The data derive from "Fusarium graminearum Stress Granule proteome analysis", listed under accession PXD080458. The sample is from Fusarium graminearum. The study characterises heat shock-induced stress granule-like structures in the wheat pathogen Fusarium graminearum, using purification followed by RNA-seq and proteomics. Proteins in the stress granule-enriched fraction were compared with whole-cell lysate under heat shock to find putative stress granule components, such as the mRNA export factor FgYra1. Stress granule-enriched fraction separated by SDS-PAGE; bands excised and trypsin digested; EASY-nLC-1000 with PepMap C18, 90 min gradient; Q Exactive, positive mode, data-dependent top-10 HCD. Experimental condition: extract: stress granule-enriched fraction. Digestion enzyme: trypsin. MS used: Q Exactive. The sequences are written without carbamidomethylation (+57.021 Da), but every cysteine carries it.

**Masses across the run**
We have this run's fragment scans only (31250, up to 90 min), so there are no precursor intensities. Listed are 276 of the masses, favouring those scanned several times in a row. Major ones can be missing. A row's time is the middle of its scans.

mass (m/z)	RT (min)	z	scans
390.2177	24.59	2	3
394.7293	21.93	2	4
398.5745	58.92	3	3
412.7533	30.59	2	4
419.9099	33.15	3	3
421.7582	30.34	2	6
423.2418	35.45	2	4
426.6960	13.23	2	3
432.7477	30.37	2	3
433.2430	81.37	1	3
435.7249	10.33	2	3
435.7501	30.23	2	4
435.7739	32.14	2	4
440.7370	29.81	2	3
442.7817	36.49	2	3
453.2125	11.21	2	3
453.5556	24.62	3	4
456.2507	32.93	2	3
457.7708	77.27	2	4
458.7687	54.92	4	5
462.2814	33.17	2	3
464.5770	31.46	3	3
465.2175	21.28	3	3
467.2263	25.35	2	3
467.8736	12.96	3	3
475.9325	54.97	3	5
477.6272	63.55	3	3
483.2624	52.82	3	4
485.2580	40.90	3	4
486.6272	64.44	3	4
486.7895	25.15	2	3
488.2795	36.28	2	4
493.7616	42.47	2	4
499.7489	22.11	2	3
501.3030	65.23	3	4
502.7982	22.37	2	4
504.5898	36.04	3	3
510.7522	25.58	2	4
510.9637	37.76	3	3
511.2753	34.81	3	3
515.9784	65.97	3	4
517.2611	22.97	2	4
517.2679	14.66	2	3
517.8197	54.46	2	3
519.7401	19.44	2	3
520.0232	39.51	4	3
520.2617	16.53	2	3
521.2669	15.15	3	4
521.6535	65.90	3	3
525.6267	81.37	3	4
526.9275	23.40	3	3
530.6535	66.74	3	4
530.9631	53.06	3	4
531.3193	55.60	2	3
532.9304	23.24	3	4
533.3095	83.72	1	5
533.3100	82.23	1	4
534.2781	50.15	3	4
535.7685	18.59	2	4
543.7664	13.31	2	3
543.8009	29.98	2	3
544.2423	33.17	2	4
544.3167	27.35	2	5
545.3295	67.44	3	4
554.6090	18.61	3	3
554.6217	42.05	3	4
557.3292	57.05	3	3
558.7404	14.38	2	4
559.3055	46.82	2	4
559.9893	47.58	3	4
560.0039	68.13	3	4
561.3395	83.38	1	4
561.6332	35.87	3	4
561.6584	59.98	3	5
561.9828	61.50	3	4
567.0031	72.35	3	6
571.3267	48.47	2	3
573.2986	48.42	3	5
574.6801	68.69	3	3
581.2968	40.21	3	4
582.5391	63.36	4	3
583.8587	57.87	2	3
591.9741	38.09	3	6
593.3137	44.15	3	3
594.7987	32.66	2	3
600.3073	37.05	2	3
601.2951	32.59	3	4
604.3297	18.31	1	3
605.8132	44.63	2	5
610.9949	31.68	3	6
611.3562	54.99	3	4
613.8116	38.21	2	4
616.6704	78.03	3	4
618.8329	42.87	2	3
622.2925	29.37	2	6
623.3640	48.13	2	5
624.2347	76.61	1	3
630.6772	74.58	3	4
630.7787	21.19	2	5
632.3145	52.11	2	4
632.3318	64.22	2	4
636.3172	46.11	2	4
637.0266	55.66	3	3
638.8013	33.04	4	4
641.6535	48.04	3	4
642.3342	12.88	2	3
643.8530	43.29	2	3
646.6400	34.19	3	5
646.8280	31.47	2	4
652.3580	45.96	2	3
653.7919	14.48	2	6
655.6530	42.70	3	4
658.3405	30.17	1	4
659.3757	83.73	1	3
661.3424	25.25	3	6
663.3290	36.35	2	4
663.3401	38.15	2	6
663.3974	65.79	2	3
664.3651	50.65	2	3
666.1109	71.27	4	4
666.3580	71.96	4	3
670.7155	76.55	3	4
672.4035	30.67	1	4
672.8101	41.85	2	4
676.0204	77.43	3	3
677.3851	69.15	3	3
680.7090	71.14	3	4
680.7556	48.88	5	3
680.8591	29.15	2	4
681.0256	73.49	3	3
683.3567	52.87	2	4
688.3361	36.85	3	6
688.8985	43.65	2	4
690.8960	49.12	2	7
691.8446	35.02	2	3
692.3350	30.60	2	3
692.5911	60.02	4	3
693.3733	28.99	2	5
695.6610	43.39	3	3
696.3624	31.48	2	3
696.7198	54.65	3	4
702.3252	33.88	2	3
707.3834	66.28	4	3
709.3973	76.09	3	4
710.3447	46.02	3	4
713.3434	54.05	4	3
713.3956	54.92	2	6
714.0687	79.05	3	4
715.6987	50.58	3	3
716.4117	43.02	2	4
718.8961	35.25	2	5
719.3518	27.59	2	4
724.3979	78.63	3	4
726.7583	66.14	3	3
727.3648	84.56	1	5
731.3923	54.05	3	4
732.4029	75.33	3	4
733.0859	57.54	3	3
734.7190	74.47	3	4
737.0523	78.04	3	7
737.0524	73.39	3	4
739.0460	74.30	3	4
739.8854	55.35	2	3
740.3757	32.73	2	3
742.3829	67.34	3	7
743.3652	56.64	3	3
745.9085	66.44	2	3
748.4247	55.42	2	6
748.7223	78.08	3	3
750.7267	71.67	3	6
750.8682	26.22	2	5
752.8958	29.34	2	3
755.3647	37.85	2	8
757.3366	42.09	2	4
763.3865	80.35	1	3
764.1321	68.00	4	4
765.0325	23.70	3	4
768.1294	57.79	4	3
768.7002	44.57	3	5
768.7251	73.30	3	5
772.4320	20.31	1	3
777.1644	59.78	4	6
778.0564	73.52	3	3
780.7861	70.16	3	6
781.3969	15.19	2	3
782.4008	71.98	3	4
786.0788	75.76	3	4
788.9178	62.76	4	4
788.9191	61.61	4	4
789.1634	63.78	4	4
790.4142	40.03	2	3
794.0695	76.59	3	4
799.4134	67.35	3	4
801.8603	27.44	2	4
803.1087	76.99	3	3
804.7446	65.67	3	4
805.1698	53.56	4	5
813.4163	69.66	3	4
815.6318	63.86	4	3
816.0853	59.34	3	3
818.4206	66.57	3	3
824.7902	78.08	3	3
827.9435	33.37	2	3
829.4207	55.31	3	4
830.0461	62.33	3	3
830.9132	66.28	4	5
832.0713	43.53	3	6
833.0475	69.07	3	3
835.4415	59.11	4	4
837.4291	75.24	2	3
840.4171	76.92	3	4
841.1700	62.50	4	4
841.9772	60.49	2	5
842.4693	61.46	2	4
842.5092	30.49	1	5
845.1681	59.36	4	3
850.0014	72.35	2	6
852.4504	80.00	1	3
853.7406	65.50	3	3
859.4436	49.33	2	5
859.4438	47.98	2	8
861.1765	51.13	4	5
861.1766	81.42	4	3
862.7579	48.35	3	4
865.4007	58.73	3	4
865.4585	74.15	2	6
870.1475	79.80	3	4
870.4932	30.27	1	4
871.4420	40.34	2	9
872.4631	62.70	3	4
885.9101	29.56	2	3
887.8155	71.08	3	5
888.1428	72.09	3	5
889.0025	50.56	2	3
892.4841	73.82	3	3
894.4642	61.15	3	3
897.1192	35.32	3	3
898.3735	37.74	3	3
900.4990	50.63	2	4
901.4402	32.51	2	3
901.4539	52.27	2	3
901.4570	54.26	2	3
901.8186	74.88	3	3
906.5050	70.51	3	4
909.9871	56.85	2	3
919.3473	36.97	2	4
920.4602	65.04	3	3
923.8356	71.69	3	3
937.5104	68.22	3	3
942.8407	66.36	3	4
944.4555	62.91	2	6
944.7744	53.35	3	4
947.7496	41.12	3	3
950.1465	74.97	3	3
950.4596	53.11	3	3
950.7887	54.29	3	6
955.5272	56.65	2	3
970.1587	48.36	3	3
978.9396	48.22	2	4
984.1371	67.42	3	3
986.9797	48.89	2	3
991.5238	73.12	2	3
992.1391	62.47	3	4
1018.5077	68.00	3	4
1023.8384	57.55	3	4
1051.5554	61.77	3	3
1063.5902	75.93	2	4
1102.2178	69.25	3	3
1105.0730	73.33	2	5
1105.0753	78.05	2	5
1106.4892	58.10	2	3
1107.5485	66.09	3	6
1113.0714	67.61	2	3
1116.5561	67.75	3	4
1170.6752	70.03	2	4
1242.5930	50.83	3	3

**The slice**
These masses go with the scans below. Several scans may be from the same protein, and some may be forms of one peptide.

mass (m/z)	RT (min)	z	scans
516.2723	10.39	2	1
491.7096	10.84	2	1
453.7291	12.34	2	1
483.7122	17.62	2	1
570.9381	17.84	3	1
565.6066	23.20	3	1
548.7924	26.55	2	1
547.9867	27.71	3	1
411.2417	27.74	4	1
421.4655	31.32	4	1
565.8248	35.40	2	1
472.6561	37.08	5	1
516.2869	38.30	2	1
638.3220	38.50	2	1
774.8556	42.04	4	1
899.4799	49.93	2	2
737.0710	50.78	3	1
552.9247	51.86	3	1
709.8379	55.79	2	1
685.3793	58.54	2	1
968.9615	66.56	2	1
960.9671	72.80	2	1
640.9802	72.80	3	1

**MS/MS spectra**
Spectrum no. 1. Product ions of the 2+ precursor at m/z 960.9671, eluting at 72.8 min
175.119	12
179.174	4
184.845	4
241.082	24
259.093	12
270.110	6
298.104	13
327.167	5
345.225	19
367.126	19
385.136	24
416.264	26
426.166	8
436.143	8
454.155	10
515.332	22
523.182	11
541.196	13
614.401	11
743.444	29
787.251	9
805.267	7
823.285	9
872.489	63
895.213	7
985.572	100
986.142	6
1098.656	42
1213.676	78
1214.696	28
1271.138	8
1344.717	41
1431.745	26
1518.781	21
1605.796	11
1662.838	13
Peak labels:
- y1, 175.12
- b2-H2O, 241.08
- b2, 259.09
- b3-H2O, 298.10
- y3, 345.23
- b4-H2O, 385.14
- y4, 416.26
- y5, 515.33
- y6, 614.40
- y7, 743.44
- b8-H2O, 805.27
- b8, 823.29
- y8, 872.49
- y9, 985.57
- y10, 1098.66
- y11, 1213.68
- y12, 1344.72
- y13, 1431.75
- y14, 1518.78
- y15, 1605.80
- y16, 1662.84
Possible peptides:
* EEGSSSMDILEEVVAGLR | 99%

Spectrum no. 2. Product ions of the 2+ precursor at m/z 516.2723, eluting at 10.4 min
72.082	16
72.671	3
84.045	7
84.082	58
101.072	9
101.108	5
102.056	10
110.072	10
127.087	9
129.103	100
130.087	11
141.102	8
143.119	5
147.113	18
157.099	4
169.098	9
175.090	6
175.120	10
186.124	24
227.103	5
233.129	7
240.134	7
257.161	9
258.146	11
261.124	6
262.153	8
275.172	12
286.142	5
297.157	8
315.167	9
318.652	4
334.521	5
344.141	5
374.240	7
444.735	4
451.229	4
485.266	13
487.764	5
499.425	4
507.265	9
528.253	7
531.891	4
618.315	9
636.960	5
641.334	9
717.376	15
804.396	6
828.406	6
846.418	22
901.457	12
Peak labels:
- immonium V, 72.08
- immonium E-H2O, 84.05
- immonium K-NH3, 84.08
- immonium Q, 101.07
- immonium K, 101.11
- immonium E, 102.06
- y1-H2O, 129.10
- y1-NH3, 130.09
- y1, 147.11
- b2-NH3, 169.10
- b2, 186.12
- y2-H2O, 257.16
- y2-NH3, 258.15
- y2, 275.17
- b3-H2O, 297.16
- b3, 315.17
- y3, 374.24
- y4-H2O, 485.27
- y8(2+), 487.76
- precursor-H2O(2+), 507.27
- y5, 618.32
- y6, 717.38
- y7-H2O, 828.41
- y7, 846.42
Possible peptides:
* GKEVDEVQK | 99%

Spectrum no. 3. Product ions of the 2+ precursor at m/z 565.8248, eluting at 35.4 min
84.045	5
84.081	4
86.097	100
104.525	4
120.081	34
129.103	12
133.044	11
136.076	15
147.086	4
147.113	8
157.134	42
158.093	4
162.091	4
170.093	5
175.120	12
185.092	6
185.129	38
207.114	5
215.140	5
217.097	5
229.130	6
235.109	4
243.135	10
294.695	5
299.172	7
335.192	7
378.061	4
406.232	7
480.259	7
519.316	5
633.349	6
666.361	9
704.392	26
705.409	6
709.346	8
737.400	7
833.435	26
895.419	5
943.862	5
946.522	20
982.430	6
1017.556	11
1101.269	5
Peak labels:
- immonium E-H2O, 84.05
- immonium K-NH3, 84.08
- immonium L/I, 86.10
- y1-H2O, 129.10
- y1, 147.11
- a2, 157.13
- b2, 185.13
- LE-CO internal, 215.14
- LE internal, 243.14
- ANL internal, 299.17
- y3, 335.19
- y4, 406.23
- y5, 519.32
- y6, 633.35
- y7, 704.39
- y8, 833.44
- y9, 946.52
- y10, 1017.56
Possible peptides:
* IALEANLASTK | 99%

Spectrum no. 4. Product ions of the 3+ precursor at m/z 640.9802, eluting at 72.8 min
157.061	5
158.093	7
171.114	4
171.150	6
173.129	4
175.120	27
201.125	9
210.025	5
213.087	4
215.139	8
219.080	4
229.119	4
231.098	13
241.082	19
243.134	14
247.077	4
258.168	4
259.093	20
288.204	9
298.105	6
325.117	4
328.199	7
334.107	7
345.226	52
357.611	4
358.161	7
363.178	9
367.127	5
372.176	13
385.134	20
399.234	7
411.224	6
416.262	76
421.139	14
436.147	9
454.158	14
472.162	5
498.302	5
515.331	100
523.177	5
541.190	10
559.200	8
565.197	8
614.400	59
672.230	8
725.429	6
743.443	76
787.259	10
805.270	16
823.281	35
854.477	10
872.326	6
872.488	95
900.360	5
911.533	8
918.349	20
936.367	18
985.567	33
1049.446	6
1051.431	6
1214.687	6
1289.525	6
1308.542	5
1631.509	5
Same neutral mass as scan 1, in a different charge state and at about the same time. Shared peaks include that scan's y1, y3, y4, y5, y6, y7, y8 and y9.
Peak labels:
- y1-NH3, 158.09
- VA internal, 171.11
- y1, 175.12
- DI-CO internal, 201.13
- LE-CO internal, 215.14
- SM internal, 219.08
- DI internal, 229.12
- a2, 231.10
- b2-H2O, 241.08
- LE internal, 243.13
- MD internal, 247.08
- y5(2+), 258.17
- b2, 259.09
- y2, 288.20
- b3-H2O, 298.11
- y3-NH3, 328.20
- SMD internal, 334.11
- y3, 345.23
- EEV internal, 358.16
- LEE internal, 372.18
- b4-H2O, 385.13
- y4-NH3, 399.23
- y4, 416.26
- SSMD internal, 421.14
- y5-NH3, 498.30
- y5, 515.33
- b6-H2O, 559.20
- y6, 614.40
- y7-H2O, 725.43
- y7, 743.44
- b8-H2O, 805.27
- b8, 823.28
- y8-H2O, 854.48
- y8, 872.49
- b9-H2O, 918.35
- b9, 936.37
- y9, 985.57
- b10, 1049.45
- b12-H2O, 1289.53
Possible peptides:
* EEGSSSMDILEEVVAGLR | 99%

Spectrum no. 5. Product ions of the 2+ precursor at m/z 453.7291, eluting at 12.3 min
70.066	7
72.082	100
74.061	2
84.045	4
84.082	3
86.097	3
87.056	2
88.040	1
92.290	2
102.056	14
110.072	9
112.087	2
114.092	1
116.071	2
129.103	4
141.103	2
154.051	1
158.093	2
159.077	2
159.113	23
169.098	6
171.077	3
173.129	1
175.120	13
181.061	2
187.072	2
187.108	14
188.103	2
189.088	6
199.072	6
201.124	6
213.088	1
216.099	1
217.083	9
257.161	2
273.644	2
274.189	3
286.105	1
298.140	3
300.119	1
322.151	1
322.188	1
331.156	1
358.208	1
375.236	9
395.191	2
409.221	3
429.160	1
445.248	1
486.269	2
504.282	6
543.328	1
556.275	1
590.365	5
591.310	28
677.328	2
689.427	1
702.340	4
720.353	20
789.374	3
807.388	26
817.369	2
Peak labels:
- immonium V, 72.08
- immonium T, 74.06
- immonium E-H2O, 84.05
- immonium E, 102.06
- immonium R-NH3, 112.09
- y1-NH3, 158.09
- a2, 159.11
- b2-H2O, 169.10
- TV-CO internal, 173.13
- y1, 175.12
- b2, 187.11
- SE-CO internal, 189.09
- SE-H2O internal, 199.07
- TV internal, 201.12
- SE internal, 217.08
- y2-NH3, 257.16
- y2, 274.19
- b3-H2O, 298.14
- y3-NH3, 358.21
- y3, 375.24
- y7-H2O(2+), 395.19
- y4-H2O, 486.27
- y4, 504.28
- y5, 591.31
- y6-H2O, 702.34
- y6, 720.35
- y7-H2O, 789.37
- y7, 807.39
Possible peptides:
* VSESETVR | 99%

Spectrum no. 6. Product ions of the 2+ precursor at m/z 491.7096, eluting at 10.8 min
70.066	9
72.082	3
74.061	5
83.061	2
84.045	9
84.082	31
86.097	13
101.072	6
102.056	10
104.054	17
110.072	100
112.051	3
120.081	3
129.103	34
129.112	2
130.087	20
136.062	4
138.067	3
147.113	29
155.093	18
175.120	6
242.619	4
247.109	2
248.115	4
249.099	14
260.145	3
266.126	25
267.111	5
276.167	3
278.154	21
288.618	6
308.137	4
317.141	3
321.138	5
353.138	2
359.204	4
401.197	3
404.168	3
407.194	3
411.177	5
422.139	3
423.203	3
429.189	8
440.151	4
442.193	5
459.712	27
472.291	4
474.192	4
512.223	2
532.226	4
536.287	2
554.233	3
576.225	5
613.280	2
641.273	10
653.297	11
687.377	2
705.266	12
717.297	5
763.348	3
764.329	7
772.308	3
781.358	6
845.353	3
Peak labels:
- immonium E-H2O, 84.05
- immonium K-NH3, 84.08
- immonium Q, 101.07
- immonium E, 102.06
- immonium M, 104.05
- immonium H, 110.07
- y1-H2O, 129.10
- y1-NH3, 130.09
- y1, 147.11
- b2-H2O, 248.12
- b2-NH3, 249.10
- y2-H2O, 260.15
- b2, 266.13
- y2, 278.15
- b4(2+), 288.62
- b5(2+), 353.14
- a3, 401.20
- y3, 407.19
- b3-H2O, 411.18
- YM(+15.99)E-H2O internal, 422.14
- b3, 429.19
- YM(+15.99)E internal, 440.15
- precursor-CH4SO(2+), 459.71
- b4-CH4SO, 512.22
- y4, 554.23
- b4, 576.23
- b5-CH4SO, 641.27
- y5-CH4SO, 653.30
- b5, 705.27
- y5, 717.30
- b6-CH4SO, 772.31
- y6-CH4SO, 781.36
- y6, 845.35
Possible peptides:
* HQYM(+15.99)EMK | 99%

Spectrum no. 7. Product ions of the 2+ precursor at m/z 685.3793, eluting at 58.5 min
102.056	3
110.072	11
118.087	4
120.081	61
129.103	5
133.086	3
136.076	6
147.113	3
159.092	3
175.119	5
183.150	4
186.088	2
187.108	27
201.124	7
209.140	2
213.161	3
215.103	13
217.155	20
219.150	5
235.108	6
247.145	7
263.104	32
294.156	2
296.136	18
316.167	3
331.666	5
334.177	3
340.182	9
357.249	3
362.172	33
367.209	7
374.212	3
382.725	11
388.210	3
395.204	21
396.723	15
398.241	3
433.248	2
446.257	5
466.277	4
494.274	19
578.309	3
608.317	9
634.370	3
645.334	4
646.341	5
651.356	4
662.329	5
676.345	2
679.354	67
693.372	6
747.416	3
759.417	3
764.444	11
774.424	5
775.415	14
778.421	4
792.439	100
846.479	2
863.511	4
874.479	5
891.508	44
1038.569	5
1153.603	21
Peak labels:
- immonium H, 110.07
- y1, 118.09
- immonium F, 120.08
- NA internal, 186.09
- DV-CO internal, 187.11
- LV internal, 213.16
- DV internal, 215.10
- y2, 217.16
- VF-CO internal, 219.15
- FD-CO internal, 235.11
- VF internal, 247.15
- FD internal, 263.10
- GHV internal, 294.16
- b3, 296.14
- b7-NH3(2+), 331.67
- b7(2+), 340.18
- VFD internal, 362.17
- a4, 367.21
- b8-NH3(2+), 388.21
- b4, 395.20
- b8(2+), 396.72
- VNAL internal, 398.24
- b9(2+), 446.26
- a5, 466.28
- b5, 494.27
- b6, 608.32
- a7, 651.36
- b7-NH3, 662.33
- b7, 679.35
- a8, 764.44
- b8-H2O, 774.42
- b8-NH3, 775.42
- b8, 792.44
- a9, 863.51
- b9-NH3, 874.48
- b9, 891.51
- b10, 1038.57
- b11, 1153.60
Possible peptides:
* TGHVVNALVFDVV | 99%

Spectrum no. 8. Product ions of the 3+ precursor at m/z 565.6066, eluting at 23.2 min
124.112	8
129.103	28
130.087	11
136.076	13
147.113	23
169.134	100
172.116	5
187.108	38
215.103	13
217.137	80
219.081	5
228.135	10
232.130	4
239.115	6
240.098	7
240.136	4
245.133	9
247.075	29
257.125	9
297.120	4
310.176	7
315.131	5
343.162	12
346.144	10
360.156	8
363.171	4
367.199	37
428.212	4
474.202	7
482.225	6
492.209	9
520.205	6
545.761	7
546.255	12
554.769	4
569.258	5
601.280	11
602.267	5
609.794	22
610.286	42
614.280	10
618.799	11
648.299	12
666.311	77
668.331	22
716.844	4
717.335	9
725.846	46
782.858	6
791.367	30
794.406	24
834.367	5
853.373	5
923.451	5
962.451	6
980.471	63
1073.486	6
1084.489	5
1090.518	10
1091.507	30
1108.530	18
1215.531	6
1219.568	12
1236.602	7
Peak labels:
- y1-H2O, 129.10
- y1-NH3, 130.09
- immonium Y, 136.08
- y1, 147.11
- DV-CO internal, 187.11
- DV internal, 215.10
- a2, 217.14
- MD-CO internal, 219.08
- VQ internal, 228.14
- b2, 245.13
- MD internal, 247.08
- QQ internal, 257.13
- QGE-H2O internal, 297.12
- y2, 310.18
- QGE internal, 315.13
- DVQ internal, 343.16
- MDV internal, 346.14
- b3, 360.16
- y3, 367.20
- KPSD internal, 428.21
- MDVQ internal, 474.20
- y4, 482.23
- PSDGY internal, 520.21
- y10-H2O(2+), 545.76
- y10-NH3(2+), 546.26
- y10(2+), 554.77
- y5, 569.26
- y11-H2O(2+), 609.79
- y11-NH3(2+), 610.29
- y11(2+), 618.80
- y6-H2O, 648.30
- y6, 666.31
- y12(2+), 668.33
- y13-H2O(2+), 716.84
- y13-NH3(2+), 717.34
- y13(2+), 725.85
- y14-NH3(2+), 782.86
- y14(2+), 791.37
- y7, 794.41
- y8, 923.45
- y9-H2O, 962.45
- y9, 980.47
- y10-H2O, 1090.52
- y10-NH3, 1091.51
- y10, 1108.53
- y11-NH3, 1219.57
Possible peptides:
* IMDVQQGEKPSDGYK | 99%

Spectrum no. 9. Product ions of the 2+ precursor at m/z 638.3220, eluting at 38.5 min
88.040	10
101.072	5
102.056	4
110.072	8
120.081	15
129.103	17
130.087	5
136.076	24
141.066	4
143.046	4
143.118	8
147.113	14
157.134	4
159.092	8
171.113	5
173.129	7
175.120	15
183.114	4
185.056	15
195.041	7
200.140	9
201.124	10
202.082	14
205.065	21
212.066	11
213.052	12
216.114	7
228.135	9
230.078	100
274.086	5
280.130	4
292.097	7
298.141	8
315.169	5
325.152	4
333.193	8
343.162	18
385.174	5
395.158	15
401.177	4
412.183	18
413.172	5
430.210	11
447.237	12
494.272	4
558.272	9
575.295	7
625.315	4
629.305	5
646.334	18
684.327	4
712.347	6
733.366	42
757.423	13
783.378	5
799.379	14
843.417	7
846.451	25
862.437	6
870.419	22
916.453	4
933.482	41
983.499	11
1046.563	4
Peak labels:
- a1, 88.04
- immonium Q, 101.07
- y1-H2O, 129.10
- y1-NH3, 130.09
- y1, 147.11
- immonium W, 159.09
- LS-CO internal, 173.13
- LS-H2O internal, 183.11
- NL-CO internal, 200.14
- LS internal, 201.12
- a2, 202.08
- b2-H2O, 212.07
- b2-NH3, 213.05
- NL internal, 228.14
- b2, 230.08
- a3, 315.17
- b3-H2O, 325.15
- y2, 333.19
- b3, 343.16
- SAQN internal, 401.18
- b4-H2O, 412.18
- b4-NH3, 413.17
- y3-NH3, 430.21
- y3, 447.24
- y4-NH3, 558.27
- y4, 575.30
- y5, 646.33
- b7-NH3, 684.33
- y6, 733.37
- y7, 846.45
- y8-NH3, 916.45
- y8, 933.48
- y9, 1046.56
Possible peptides:
* DNLSLSAQNWK | 99%

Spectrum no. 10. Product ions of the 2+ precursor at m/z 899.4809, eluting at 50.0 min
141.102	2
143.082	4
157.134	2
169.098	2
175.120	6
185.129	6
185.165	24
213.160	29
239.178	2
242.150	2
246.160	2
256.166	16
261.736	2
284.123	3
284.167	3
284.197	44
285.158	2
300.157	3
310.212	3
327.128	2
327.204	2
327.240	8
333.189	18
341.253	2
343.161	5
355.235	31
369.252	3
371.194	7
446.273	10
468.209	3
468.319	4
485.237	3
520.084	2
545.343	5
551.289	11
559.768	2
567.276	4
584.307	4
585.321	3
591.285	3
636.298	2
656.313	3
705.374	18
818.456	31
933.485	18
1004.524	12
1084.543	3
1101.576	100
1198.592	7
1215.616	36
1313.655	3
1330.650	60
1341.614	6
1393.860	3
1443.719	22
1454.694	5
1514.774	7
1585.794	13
Peak labels: none made
Possible peptides: no peptide assigned

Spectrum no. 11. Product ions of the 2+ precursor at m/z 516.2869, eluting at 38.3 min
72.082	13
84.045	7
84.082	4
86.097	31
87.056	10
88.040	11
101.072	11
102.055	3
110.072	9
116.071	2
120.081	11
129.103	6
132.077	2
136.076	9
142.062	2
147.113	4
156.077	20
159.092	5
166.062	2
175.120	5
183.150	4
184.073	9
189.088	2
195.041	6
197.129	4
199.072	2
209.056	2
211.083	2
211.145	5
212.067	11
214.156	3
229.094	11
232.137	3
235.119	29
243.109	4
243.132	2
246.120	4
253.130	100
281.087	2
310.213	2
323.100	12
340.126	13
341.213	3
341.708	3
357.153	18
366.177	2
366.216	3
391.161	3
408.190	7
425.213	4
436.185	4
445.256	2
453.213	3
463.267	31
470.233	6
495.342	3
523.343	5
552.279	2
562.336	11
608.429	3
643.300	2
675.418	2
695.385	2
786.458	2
Peak labels:
- immonium V, 72.08
- immonium Q-NH3, 84.05
- immonium L/I, 86.10
- a1, 87.06
- immonium Q, 101.07
- immonium H, 110.07
- y1, 156.08
- PL-CO internal, 183.15
- VP internal, 197.13
- b2-H2O, 211.08
- PL internal, 211.15
- b2-NH3, 212.07
- b2, 229.09
- y4(2+), 232.14
- y2-H2O, 235.12
- NQ internal, 243.11
- y2, 253.13
- LVP internal, 310.21
- b3-NH3, 340.13
- b3, 357.15
- y3, 366.22
- y4-H2O, 445.26
- b4-NH3, 453.21
- y4, 463.27
- b4, 470.23
- b5-NH3, 552.28
- y5, 562.34
- y6, 675.42
- y7-NH3, 786.46
Possible peptides:
* NNQLVPLPH | 99%

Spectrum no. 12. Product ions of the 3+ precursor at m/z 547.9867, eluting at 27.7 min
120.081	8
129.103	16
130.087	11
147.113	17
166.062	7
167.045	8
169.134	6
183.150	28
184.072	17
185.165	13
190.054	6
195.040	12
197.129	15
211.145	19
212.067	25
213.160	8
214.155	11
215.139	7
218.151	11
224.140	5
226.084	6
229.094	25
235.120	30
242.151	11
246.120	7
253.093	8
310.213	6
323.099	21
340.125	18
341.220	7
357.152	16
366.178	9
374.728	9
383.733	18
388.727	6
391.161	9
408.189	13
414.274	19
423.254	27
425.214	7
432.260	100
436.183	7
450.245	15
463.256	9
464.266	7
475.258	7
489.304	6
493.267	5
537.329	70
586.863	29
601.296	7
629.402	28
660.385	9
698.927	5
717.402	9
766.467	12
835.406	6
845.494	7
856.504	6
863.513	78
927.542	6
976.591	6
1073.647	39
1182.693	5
Compared with scan 11, the neutral mass is about 610.38 Da heavier. Recurring here: that scan's b2 and b3. Moved by the same mass, divided by the ion's charge: scan 11's y2 to 863.51 (y8 here), y3 to 976.59 (y9 here), y4 to 1073.65 (y10 here), y4(2+) to 537.33 (y10(2+) here).
Peak labels:
- y1-H2O, 129.10
- y1-NH3, 130.09
- y1, 147.11
- VP-CO internal, 169.13
- PL-CO internal, 183.15
- LV-CO internal, 185.17
- VP internal, 197.13
- PL internal, 211.15
- b2-NH3, 212.07
- LV internal, 213.16
- QL-CO internal, 214.16
- y2, 218.15
- b2, 229.09
- PH internal, 235.12
- QL internal, 242.15
- LVP internal, 310.21
- b3-NH3, 340.13
- QLV internal, 341.22
- b3, 357.15
- y7-H2O(2+), 374.73
- y7(2+), 383.73
- y4, 414.27
- y8-H2O(2+), 423.25
- y8(2+), 432.26
- PHSK internal, 450.25
- y10(2+), 537.33
- y11(2+), 586.86
- y6, 629.40
- PLPHSK internal, 660.39
- y13-NH3(2+), 698.93
- y8-H2O, 845.49
- y8, 863.51
- y9, 976.59
- y10, 1073.65
Possible peptides:
* NNQLVPLPHSKPVAK | 99%

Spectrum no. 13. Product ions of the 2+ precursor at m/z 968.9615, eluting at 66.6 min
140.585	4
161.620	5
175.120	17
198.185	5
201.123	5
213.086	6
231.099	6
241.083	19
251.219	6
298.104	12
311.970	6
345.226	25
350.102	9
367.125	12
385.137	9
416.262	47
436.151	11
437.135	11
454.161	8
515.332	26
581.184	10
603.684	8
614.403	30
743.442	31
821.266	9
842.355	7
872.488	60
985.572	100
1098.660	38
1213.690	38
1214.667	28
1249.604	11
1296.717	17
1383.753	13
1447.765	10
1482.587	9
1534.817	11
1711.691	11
Compared with scan 1, the neutral mass is about 15.99 Da heavier. Shared peaks include that scan's y4, y5, y6, y7, y8, y9, y10 and y11. Shifted by that mass: that scan's y13 to 1447.77.
Peak labels:
- y1, 175.12
- a2, 231.10
- b2-H2O, 241.08
- b3-H2O, 298.10
- y3, 345.23
- SM(+15.99)D internal, 350.10
- b4-H2O, 385.14
- y4, 416.26
- SSM(+15.99)D internal, 437.14
- y5, 515.33
- y6, 614.40
- y7, 743.44
- b8-H2O, 821.27
- y8, 872.49
- y9, 985.57
- y10, 1098.66
- y11, 1213.69
- y12-CH4SO, 1296.72
- y13-CH4SO, 1383.75
- y13, 1447.77
Possible peptides:
* EEGSSSM(+15.99)DILEEVVAGLR | 99%

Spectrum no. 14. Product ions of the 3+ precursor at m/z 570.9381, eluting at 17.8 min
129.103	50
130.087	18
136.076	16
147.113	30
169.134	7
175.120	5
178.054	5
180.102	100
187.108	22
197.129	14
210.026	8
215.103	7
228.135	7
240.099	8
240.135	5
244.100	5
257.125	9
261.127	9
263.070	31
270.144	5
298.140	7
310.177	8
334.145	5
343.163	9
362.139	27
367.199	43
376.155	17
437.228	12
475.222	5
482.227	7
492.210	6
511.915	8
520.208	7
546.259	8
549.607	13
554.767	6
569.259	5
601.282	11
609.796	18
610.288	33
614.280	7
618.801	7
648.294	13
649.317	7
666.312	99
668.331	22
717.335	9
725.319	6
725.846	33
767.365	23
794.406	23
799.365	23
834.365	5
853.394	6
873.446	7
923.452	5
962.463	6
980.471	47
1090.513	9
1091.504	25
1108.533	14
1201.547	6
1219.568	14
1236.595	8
Relative to scan 8, this peptide measures about 15.99 Da heavier. Recurring here: scan 8's y7, y8, y9, y10, y10(2+), y11(2+), y12(2+) and y13(2+). Shifted by that mass, divided by the ion's charge: that scan's b2 to 261.13, b3 to 376.16, y14(2+) to 799.37.
Peak labels:
- y1-H2O, 129.10
- y1-NH3, 130.09
- immonium Y, 136.08
- y1, 147.11
- DV-CO internal, 187.11
- b2-CH4SO, 197.13
- DV internal, 215.10
- VQ internal, 228.14
- QQ internal, 257.13
- b2, 261.13
- M(+15.99)D internal, 263.07
- y2, 310.18
- DVQ internal, 343.16
- M(+15.99)DV internal, 362.14
- y3, 367.20
- b3, 376.16
- b4, 475.22
- y4, 482.23
- PSDGY internal, 520.21
- y10-NH3(2+), 546.26
- precursor-CH4SO(3+), 549.61
- y10(2+), 554.77
- y5, 569.26
- y11-H2O(2+), 609.80
- y11-NH3(2+), 610.29
- y11(2+), 618.80
- y6, 666.31
- y12(2+), 668.33
- y13-NH3(2+), 717.34
- y13(2+), 725.85
- y14-CH4SO(2+), 767.37
- y7, 794.41
- y14(2+), 799.37
- y8, 923.45
- y9-H2O, 962.46
- y9, 980.47
- y10-H2O, 1090.51
- y10-NH3, 1091.50
- y10, 1108.53
- y11-NH3, 1219.57
- y11, 1236.60
Possible peptides:
* IM(+15.99)DVQQGEKPSDGYK | 99%

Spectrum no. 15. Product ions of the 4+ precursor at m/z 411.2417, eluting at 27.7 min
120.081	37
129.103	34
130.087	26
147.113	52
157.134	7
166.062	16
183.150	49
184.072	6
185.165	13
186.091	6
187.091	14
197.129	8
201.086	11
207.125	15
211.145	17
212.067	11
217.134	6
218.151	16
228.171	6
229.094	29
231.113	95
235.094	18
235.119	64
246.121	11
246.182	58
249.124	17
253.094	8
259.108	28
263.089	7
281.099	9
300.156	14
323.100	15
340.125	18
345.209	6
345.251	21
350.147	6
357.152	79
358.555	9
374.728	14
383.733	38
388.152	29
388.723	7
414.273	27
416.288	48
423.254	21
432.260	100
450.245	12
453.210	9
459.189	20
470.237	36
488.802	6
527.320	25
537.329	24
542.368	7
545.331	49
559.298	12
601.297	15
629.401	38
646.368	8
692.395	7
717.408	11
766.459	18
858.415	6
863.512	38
Same neutral mass as scan 12, at another charge and at about the same time. Recurring here: that scan's y1, y2, y4, y6, y7(2+), y8, y8(2+) and y10(2+).
Peak labels:
- y1-H2O, 129.10
- y1-NH3, 130.09
- y1, 147.11
- PL-CO internal, 183.15
- VP internal, 197.13
- PH-CO internal, 207.13
- PL internal, 211.15
- b2-NH3, 212.07
- y2, 218.15
- b2, 229.09
- PH internal, 235.12
- b3-NH3, 340.13
- b3, 357.15
- y10(3+), 358.56
- y7-H2O(2+), 374.73
- y7(2+), 383.73
- y4, 414.27
- y8-H2O(2+), 423.25
- y8(2+), 432.26
- PHSK internal, 450.25
- b4-NH3, 453.21
- b4, 470.24
- y9(2+), 488.80
- y10(2+), 537.33
- y5, 542.37
- y6, 629.40
- PHSKPV internal, 646.37
- y7, 766.46
- y8, 863.51
Possible peptides:
* NNQLVPLPHSKPVAK | 99%

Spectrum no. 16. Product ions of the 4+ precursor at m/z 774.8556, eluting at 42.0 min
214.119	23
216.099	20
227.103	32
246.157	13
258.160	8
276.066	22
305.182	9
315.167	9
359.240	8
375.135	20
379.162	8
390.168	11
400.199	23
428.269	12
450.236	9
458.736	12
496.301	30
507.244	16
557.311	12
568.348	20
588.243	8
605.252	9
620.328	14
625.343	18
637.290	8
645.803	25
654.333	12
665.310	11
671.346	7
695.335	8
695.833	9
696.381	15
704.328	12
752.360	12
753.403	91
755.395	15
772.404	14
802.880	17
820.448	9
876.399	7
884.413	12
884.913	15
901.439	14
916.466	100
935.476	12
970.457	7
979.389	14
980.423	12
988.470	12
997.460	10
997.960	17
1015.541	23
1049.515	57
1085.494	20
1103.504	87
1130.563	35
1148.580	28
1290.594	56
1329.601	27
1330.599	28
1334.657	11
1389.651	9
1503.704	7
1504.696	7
Peak labels:
- NT internal, 216.10
- PE internal, 227.10
- y2, 246.16
- CD internal, 276.07
- TNV internal, 315.17
- y3, 359.24
- VCD internal, 375.14
- YTN internal, 379.16
- PEY internal, 390.17
- b3, 428.27
- y8(2+), 458.74
- y4, 496.30
- b4, 557.31
- y5, 625.34
- y11-NH3(2+), 637.29
- y11(2+), 645.80
- b5-NH3, 654.33
- b11(2+), 665.31
- y12(2+), 695.34
- y12(2+)+i, 695.83
- y6, 696.38
- PEYTNV internal, 704.33
- y13(2+), 752.36
- y7, 753.40
- b6, 772.40
- y14(2+), 802.88
- y15(2+), 884.41
- y15(2+)+i, 884.91
- b7, 901.44
- y8, 916.47
- b8-H2O, 970.46
- b8, 988.47
- y17(2+), 997.46
- y17(2+)+i, 997.96
- y9, 1015.54
- b9-H2O, 1085.49
- b9, 1103.50
- y10, 1130.56
- y11, 1290.59
- b11, 1329.60
- b11+i, 1330.60
- y12, 1389.65
- y13, 1503.70
- y13+i, 1504.70
Possible peptides:
* KLWENTESDPEYTNVCDVYGAEHLAR | 99%
Probably mixed in: VNWVNDTVISDGTK/2 at m/z 774.39, with b2 214.12, y3 305.18, b3 400.20, y5 507.24, y6 620.33, y8 820.45, y9 935.48, y10 1049.52, y11 1148.58, y12 1334.66

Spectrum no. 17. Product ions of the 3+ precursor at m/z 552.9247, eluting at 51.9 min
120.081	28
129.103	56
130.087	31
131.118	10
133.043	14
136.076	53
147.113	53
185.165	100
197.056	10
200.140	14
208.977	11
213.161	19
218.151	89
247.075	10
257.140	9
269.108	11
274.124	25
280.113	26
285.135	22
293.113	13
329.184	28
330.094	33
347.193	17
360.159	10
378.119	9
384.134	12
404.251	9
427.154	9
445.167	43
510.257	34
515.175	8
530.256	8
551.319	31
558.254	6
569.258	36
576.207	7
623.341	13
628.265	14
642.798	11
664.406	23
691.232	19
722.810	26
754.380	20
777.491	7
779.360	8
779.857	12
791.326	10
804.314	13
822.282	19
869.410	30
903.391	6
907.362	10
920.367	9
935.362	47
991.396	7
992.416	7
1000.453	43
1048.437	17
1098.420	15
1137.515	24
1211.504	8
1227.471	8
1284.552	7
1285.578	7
Peak labels:
- immonium F, 120.08
- y1-H2O, 129.10
- y1-NH3, 130.09
- immonium C(cam), 133.04
- immonium Y, 136.08
- y1, 147.11
- a2, 185.17
- y2-H2O, 200.14
- b2, 213.16
- y2, 218.15
- MD internal, 247.08
- FH-CO internal, 257.14
- HM internal, 269.11
- LC internal, 274.12
- FH internal, 285.14
- YE internal, 293.11
- y3-H2O, 329.18
- y3, 347.19
- DML internal, 360.16
- MDM internal, 378.12
- HMD internal, 384.13
- CFH internal, 445.17
- y4, 510.26
- HMDM internal, 515.18
- LCFH internal, 558.25
- y9(2+), 569.26
- CFHM internal, 576.21
- y5, 623.34
- y10(2+), 642.80
- y11(2+), 722.81
- y6, 754.38
- y7, 869.41
- b7, 903.39
- y8, 1000.45
- y9, 1137.52
Possible peptides:
* VLCFHMDMLYEAK | 99%

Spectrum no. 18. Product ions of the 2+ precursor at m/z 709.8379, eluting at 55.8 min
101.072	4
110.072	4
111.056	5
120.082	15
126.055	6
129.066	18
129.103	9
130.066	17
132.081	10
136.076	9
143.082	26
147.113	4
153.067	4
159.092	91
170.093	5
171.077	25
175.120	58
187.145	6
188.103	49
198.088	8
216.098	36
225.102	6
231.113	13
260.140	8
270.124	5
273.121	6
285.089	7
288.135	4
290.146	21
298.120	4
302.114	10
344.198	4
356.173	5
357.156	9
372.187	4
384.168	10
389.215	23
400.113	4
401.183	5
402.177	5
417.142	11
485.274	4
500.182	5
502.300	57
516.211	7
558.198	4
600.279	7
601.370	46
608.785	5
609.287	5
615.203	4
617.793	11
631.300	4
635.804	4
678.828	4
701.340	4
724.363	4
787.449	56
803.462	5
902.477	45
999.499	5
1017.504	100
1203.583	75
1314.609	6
Peak labels:
- immonium W, 159.09
- y1, 175.12
- a2, 188.10
- b2-H2O, 198.09
- b2, 216.10
- TW-CO internal, 260.14
- TW-H2O internal, 270.12
- y2-NH3, 273.12
- TW internal, 288.14
- y2, 290.15
- WD internal, 302.11
- y3-NH3, 372.19
- b3-H2O, 384.17
- y3, 389.22
- DWV internal, 401.18
- b3, 402.18
- WDD internal, 417.14
- y4-NH3, 485.27
- b4-NH3, 500.18
- y4, 502.30
- DDWV internal, 516.21
- y5, 601.37
- b5-NH3, 615.20
- y6, 787.45
- y7, 902.48
- y8-H2O, 999.50
- y8, 1017.50
- y9, 1203.58
Possible peptides:
* NTWDDWVLVDR | 99%

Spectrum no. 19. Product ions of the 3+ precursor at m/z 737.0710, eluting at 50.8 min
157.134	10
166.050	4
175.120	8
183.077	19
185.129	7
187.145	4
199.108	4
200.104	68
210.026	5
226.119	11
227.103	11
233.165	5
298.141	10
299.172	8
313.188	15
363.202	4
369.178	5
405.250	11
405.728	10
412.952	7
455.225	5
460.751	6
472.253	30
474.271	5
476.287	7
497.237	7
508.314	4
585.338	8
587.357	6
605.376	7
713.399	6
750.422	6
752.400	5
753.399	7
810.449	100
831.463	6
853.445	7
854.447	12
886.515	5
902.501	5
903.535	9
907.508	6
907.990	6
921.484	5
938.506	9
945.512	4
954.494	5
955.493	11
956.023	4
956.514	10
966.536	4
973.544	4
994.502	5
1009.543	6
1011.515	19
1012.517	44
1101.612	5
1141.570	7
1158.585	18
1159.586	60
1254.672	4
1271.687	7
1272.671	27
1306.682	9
Peak labels:
- a2, 157.13
- y1, 175.12
- b2, 185.13
- PEA internal, 298.14
- b3, 299.17
- PEAA internal, 369.18
- PPPL internal, 405.25
- y7(2+), 405.73
- y4-NH3, 455.23
- y8-H2O(2+), 460.75
- y4, 472.25
- PEAAQ internal, 497.24
- PPLSL internal, 508.31
- y5, 585.34
- y6, 713.40
- y7, 810.45
- b9-NH3, 886.52
- b9, 903.54
- y8-NH3, 921.48
- y8, 938.51
- y18(2+), 956.02
- y9, 1009.54
- b13-NH3, 1254.67
- y12, 1306.68
Possible peptides:
* AINPPPLSLPEAAQPQIPAER | 99%
Probably mixed in: AQIFGTTFEITSR/2 at m/z 735.88, with b2 200.10, b3 313.19, y3 363.20, y4 476.29, y6 752.40, y7 853.45, y8 954.49, y9 1011.52, y10 1158.59

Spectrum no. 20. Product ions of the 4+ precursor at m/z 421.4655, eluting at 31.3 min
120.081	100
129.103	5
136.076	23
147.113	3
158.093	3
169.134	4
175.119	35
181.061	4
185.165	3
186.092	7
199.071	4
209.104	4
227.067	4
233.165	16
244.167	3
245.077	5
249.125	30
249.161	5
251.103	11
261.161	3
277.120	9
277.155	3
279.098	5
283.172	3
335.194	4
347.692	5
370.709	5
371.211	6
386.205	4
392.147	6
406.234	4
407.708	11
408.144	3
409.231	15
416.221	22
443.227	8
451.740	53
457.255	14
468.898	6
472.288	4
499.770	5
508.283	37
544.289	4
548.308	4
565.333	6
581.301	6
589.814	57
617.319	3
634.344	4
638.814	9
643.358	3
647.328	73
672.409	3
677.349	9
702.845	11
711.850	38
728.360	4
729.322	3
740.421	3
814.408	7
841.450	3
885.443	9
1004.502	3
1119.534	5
Peak labels:
- immonium F, 120.08
- immonium Y, 136.08
- y1-NH3, 158.09
- y1, 175.12
- AH internal, 209.10
- ED-H2O internal, 227.07
- a2, 233.17
- ED internal, 245.08
- FE-CO internal, 249.13
- YL-CO internal, 249.16
- DY-CO internal, 251.10
- b2, 261.16
- FE internal, 277.12
- YL internal, 277.16
- DY internal, 279.10
- y4(2+), 283.17
- y5(2+), 347.69
- FED internal, 392.15
- y6-NH3(2+), 407.71
- EDY internal, 408.14
- y3, 409.23
- y6(2+), 416.22
- y7-NH3(2+), 443.23
- y7(2+), 451.74
- y8-NH3(2+), 499.77
- y8(2+), 508.28
- y4-NH3, 548.31
- y4, 565.33
- y9-NH3(2+), 581.30
- y9(2+), 589.81
- y10-NH3(2+), 638.81
- y10(2+), 647.33
- y5-NH3, 677.35
- y11-H2O(2+), 702.85
- y11(2+), 711.85
- y6-NH3, 814.41
- y7-NH3, 885.44
Possible peptides:
* IFEDYLAHERPHR | 99%

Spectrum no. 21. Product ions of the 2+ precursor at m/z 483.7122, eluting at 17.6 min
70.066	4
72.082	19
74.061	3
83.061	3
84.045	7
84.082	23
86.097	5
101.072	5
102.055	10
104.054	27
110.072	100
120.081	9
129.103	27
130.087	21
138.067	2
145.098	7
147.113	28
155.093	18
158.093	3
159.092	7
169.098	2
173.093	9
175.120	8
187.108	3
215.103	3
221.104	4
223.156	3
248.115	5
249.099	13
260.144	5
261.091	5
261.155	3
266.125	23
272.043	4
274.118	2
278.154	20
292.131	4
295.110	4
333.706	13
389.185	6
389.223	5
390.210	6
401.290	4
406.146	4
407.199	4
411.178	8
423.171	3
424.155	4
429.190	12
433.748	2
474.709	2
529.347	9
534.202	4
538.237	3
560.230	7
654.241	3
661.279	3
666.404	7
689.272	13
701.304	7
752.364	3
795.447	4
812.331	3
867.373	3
Compared with scan 6, this peptide measures about 15.99 Da lighter. The peaks in common include scan 6's b2, b3, y1, y2 and y3. Shifted by that mass: scan 6's b4 to 560.23, b5 to 689.27, y4 to 538.24, y5 to 701.30.
Peak labels:
- immonium E-H2O, 84.05
- immonium K-NH3, 84.08
- immonium Q, 101.07
- immonium E, 102.06
- immonium M, 104.05
- immonium H, 110.07
- y1-H2O, 129.10
- y1-NH3, 130.09
- y1, 147.11
- b2-H2O, 248.12
- b2-NH3, 249.10
- y2-H2O, 260.14
- ME internal, 261.09
- b2, 266.13
- y2, 278.15
- QY internal, 292.13
- YM internal, 295.11
- y3-H2O, 389.19
- YME-H2O internal, 406.15
- y3, 407.20
- b3-H2O, 411.18
- QYM internal, 423.17
- YME internal, 424.16
- b3, 429.19
- precursor-H2O(2+), 474.71
- y4, 538.24
- b4, 560.23
- a5, 661.28
- b5, 689.27
- y5, 701.30
- y6-NH3, 812.33
Possible peptides:
* HQYMEMK | 99%
Probably mixed in: TAEHQLLR/2 at m/z 484.27, with b2 173.09, y1 175.12, y3 401.29, y4 529.35, y5 666.40, y6 795.45

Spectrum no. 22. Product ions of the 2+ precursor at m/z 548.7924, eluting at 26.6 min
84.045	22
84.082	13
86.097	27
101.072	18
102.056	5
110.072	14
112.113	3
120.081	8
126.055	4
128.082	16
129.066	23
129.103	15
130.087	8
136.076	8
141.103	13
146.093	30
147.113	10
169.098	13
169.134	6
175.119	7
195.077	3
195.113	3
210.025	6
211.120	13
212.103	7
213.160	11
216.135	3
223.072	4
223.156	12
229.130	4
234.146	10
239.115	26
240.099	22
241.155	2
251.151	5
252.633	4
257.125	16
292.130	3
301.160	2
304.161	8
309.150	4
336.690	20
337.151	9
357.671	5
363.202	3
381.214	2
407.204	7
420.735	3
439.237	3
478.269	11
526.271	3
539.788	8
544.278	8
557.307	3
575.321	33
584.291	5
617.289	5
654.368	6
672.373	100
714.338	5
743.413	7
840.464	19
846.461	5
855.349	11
Peak labels:
- immonium Q-NH3, 84.05
- immonium K-NH3, 84.08
- a1, 101.07
- immonium F, 120.08
- y1-H2O, 129.10
- y1-NH3, 130.09
- PA-CO internal, 141.10
- y1, 147.11
- PA internal, 169.10
- PP internal, 195.11
- y2-H2O, 216.14
- a2, 229.13
- y2, 234.15
- b2-H2O, 239.12
- b2-NH3, 240.10
- b2, 257.13
- y6(2+), 336.69
- b3-NH3, 337.15
- y3-H2O, 363.20
- y3, 381.21
- b4-H2O, 407.20
- y8(2+), 420.74
- PPPF internal, 439.24
- y4, 478.27
- PPPFS internal, 526.27
- precursor-H2O(2+), 539.79
- y5-H2O, 557.31
- y5, 575.32
- y6-H2O, 654.37
- y6, 672.37
- y7, 743.41
- y8, 840.46
Possible peptides:
* QQPAPPPFSK | 99%

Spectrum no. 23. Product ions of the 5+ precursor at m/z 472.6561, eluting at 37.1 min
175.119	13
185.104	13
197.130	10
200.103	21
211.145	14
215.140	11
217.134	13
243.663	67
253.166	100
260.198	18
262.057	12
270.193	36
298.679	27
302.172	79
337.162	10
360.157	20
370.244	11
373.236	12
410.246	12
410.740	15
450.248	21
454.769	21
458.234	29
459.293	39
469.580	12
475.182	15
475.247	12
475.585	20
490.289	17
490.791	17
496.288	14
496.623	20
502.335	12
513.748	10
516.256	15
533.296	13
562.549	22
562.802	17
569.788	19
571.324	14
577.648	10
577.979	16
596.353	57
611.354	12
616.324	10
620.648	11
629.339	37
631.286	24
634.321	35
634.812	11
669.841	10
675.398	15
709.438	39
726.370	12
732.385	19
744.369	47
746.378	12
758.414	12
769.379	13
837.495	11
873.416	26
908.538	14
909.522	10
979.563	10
Peak labels:
- b3-H2O(2+), 175.12
- AQ internal, 200.10
- b2-NH3, 253.17
- y2, 260.20
- b2, 270.19
- y5(2+), 298.68
- HAQ internal, 337.16
- PFD internal, 360.16
- y3-H2O, 370.24
- y7-NH3(2+), 410.74
- AQLH internal, 450.25
- y8(2+), 454.77
- y4, 459.29
- PFDD internal, 475.18
- y9(2+), 490.29
- y9(2+)+i, 490.79
- y13(3+), 496.29
- y13(3+)+i, 496.62
- RPFD internal, 516.26
- b9(2+), 569.79
- y15(3+), 577.65
- y15(3+)+i, 577.98
- y5, 596.35
- y11(2+), 611.35
- b5, 629.34
- b16(3+), 634.32
- y12(2+), 675.40
- y6, 709.44
- b12(2+), 726.37
- b6, 744.37
- y7, 837.50
- b7, 873.42
- y8, 908.54
- y9, 979.56
Possible peptides:
* IRPFDDEHKELAAQLHAQLK | 99%

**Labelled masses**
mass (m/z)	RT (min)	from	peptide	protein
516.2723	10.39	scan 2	GKEVDEVQK	Ubiquitin-like domain-containing protein (A0A2H3G849)
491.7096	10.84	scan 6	HQYM(+15.99)EMK	Chromatin modification-related protein EAF3 (A0A2H3G477)
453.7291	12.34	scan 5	VSESETVR	Ubiquitin-like domain-containing protein (A0A2H3G849)
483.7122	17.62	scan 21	HQYMEMK	Chromatin modification-related protein EAF3 (A0A2H3G477)
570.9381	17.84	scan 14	IM(+15.99)DVQQGEKPSDGYK	Chromatin modification-related protein EAF3 (A0A2H3G477)
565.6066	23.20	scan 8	IMDVQQGEKPSDGYK	Chromatin modification-related protein EAF3 (A0A2H3G477)
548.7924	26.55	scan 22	QQPAPPPFSK	Chromatin modification-related protein EAF3 (A0A2H3G477)
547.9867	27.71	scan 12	NNQLVPLPHSKPVAK	Chromatin modification-related protein EAF3 (A0A2H3G477)
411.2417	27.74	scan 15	NNQLVPLPHSKPVAK	Chromatin modification-related protein EAF3 (A0A2H3G477)
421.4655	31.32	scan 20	IFEDYLAHERPHR	Chromatin modification-related protein EAF3 (A0A2H3G477)
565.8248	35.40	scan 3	IALEANLASTK	Ubiquitin-like domain-containing protein (A0A2H3G849)
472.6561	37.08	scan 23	IRPFDDEHKELAAQLHAQLK	Chromatin modification-related protein EAF3 (A0A2H3G477)
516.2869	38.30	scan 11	NNQLVPLPH	Chromatin modification-related protein EAF3 (A0A2H3G477)
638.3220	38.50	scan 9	DNLSLSAQNWK	Ubiquitin-like domain-containing protein (A0A2H3G849)
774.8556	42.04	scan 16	KLWENTESDPEYTNVCDVYGAEHLAR	Chromatin modification-related protein EAF3 (A0A2H3G477)
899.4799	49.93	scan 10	unknown	-
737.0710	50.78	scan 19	AINPPPLSLPEAAQPQIPAER	Ubiquitin-like domain-containing protein (A0A2H3G849)
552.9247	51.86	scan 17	VLCFHMDMLYEAK	Chromatin modification-related protein EAF3 (A0A2H3G477)
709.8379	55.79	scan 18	NTWDDWVLVDR	Chromatin modification-related protein EAF3 (A0A2H3G477)
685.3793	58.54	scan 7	TGHVVNALVFDVV	Ubiquitin-like domain-containing protein (A0A2H3G849)
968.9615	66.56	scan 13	EEGSSSM(+15.99)DILEEVVAGLR	Chromatin modification-related protein EAF3 (A0A2H3G477)
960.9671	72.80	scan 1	EEGSSSMDILEEVVAGLR	Chromatin modification-related protein EAF3 (A0A2H3G477)
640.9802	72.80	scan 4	EEGSSSMDILEEVVAGLR	Chromatin modification-related protein EAF3 (A0A2H3G477)

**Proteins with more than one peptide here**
- Scans 1, 4, 6, 8, 11, 12, 13, 14, 15, 16, 17, 18, 20, 21, 22 and 23: 11 peptides of Chromatin modification-related protein EAF3 (FUG_LOCUS356003, A0A2H3G477, Gibberella zeae). These scans cover residues 6-15, 19-46, 56-86, 286-331 and 349-381 of its 440 residues.
- Scans 2, 3, 5, 7, 9 and 19: 6 peptides of Ubiquitin-like domain-containing protein (FUG_LOCUS55397, A0A2H3G849, Gibberella zeae). These scans cover residues 26-46, 209-217, 236-243, 249-259 and 272-295 of its 295 residues.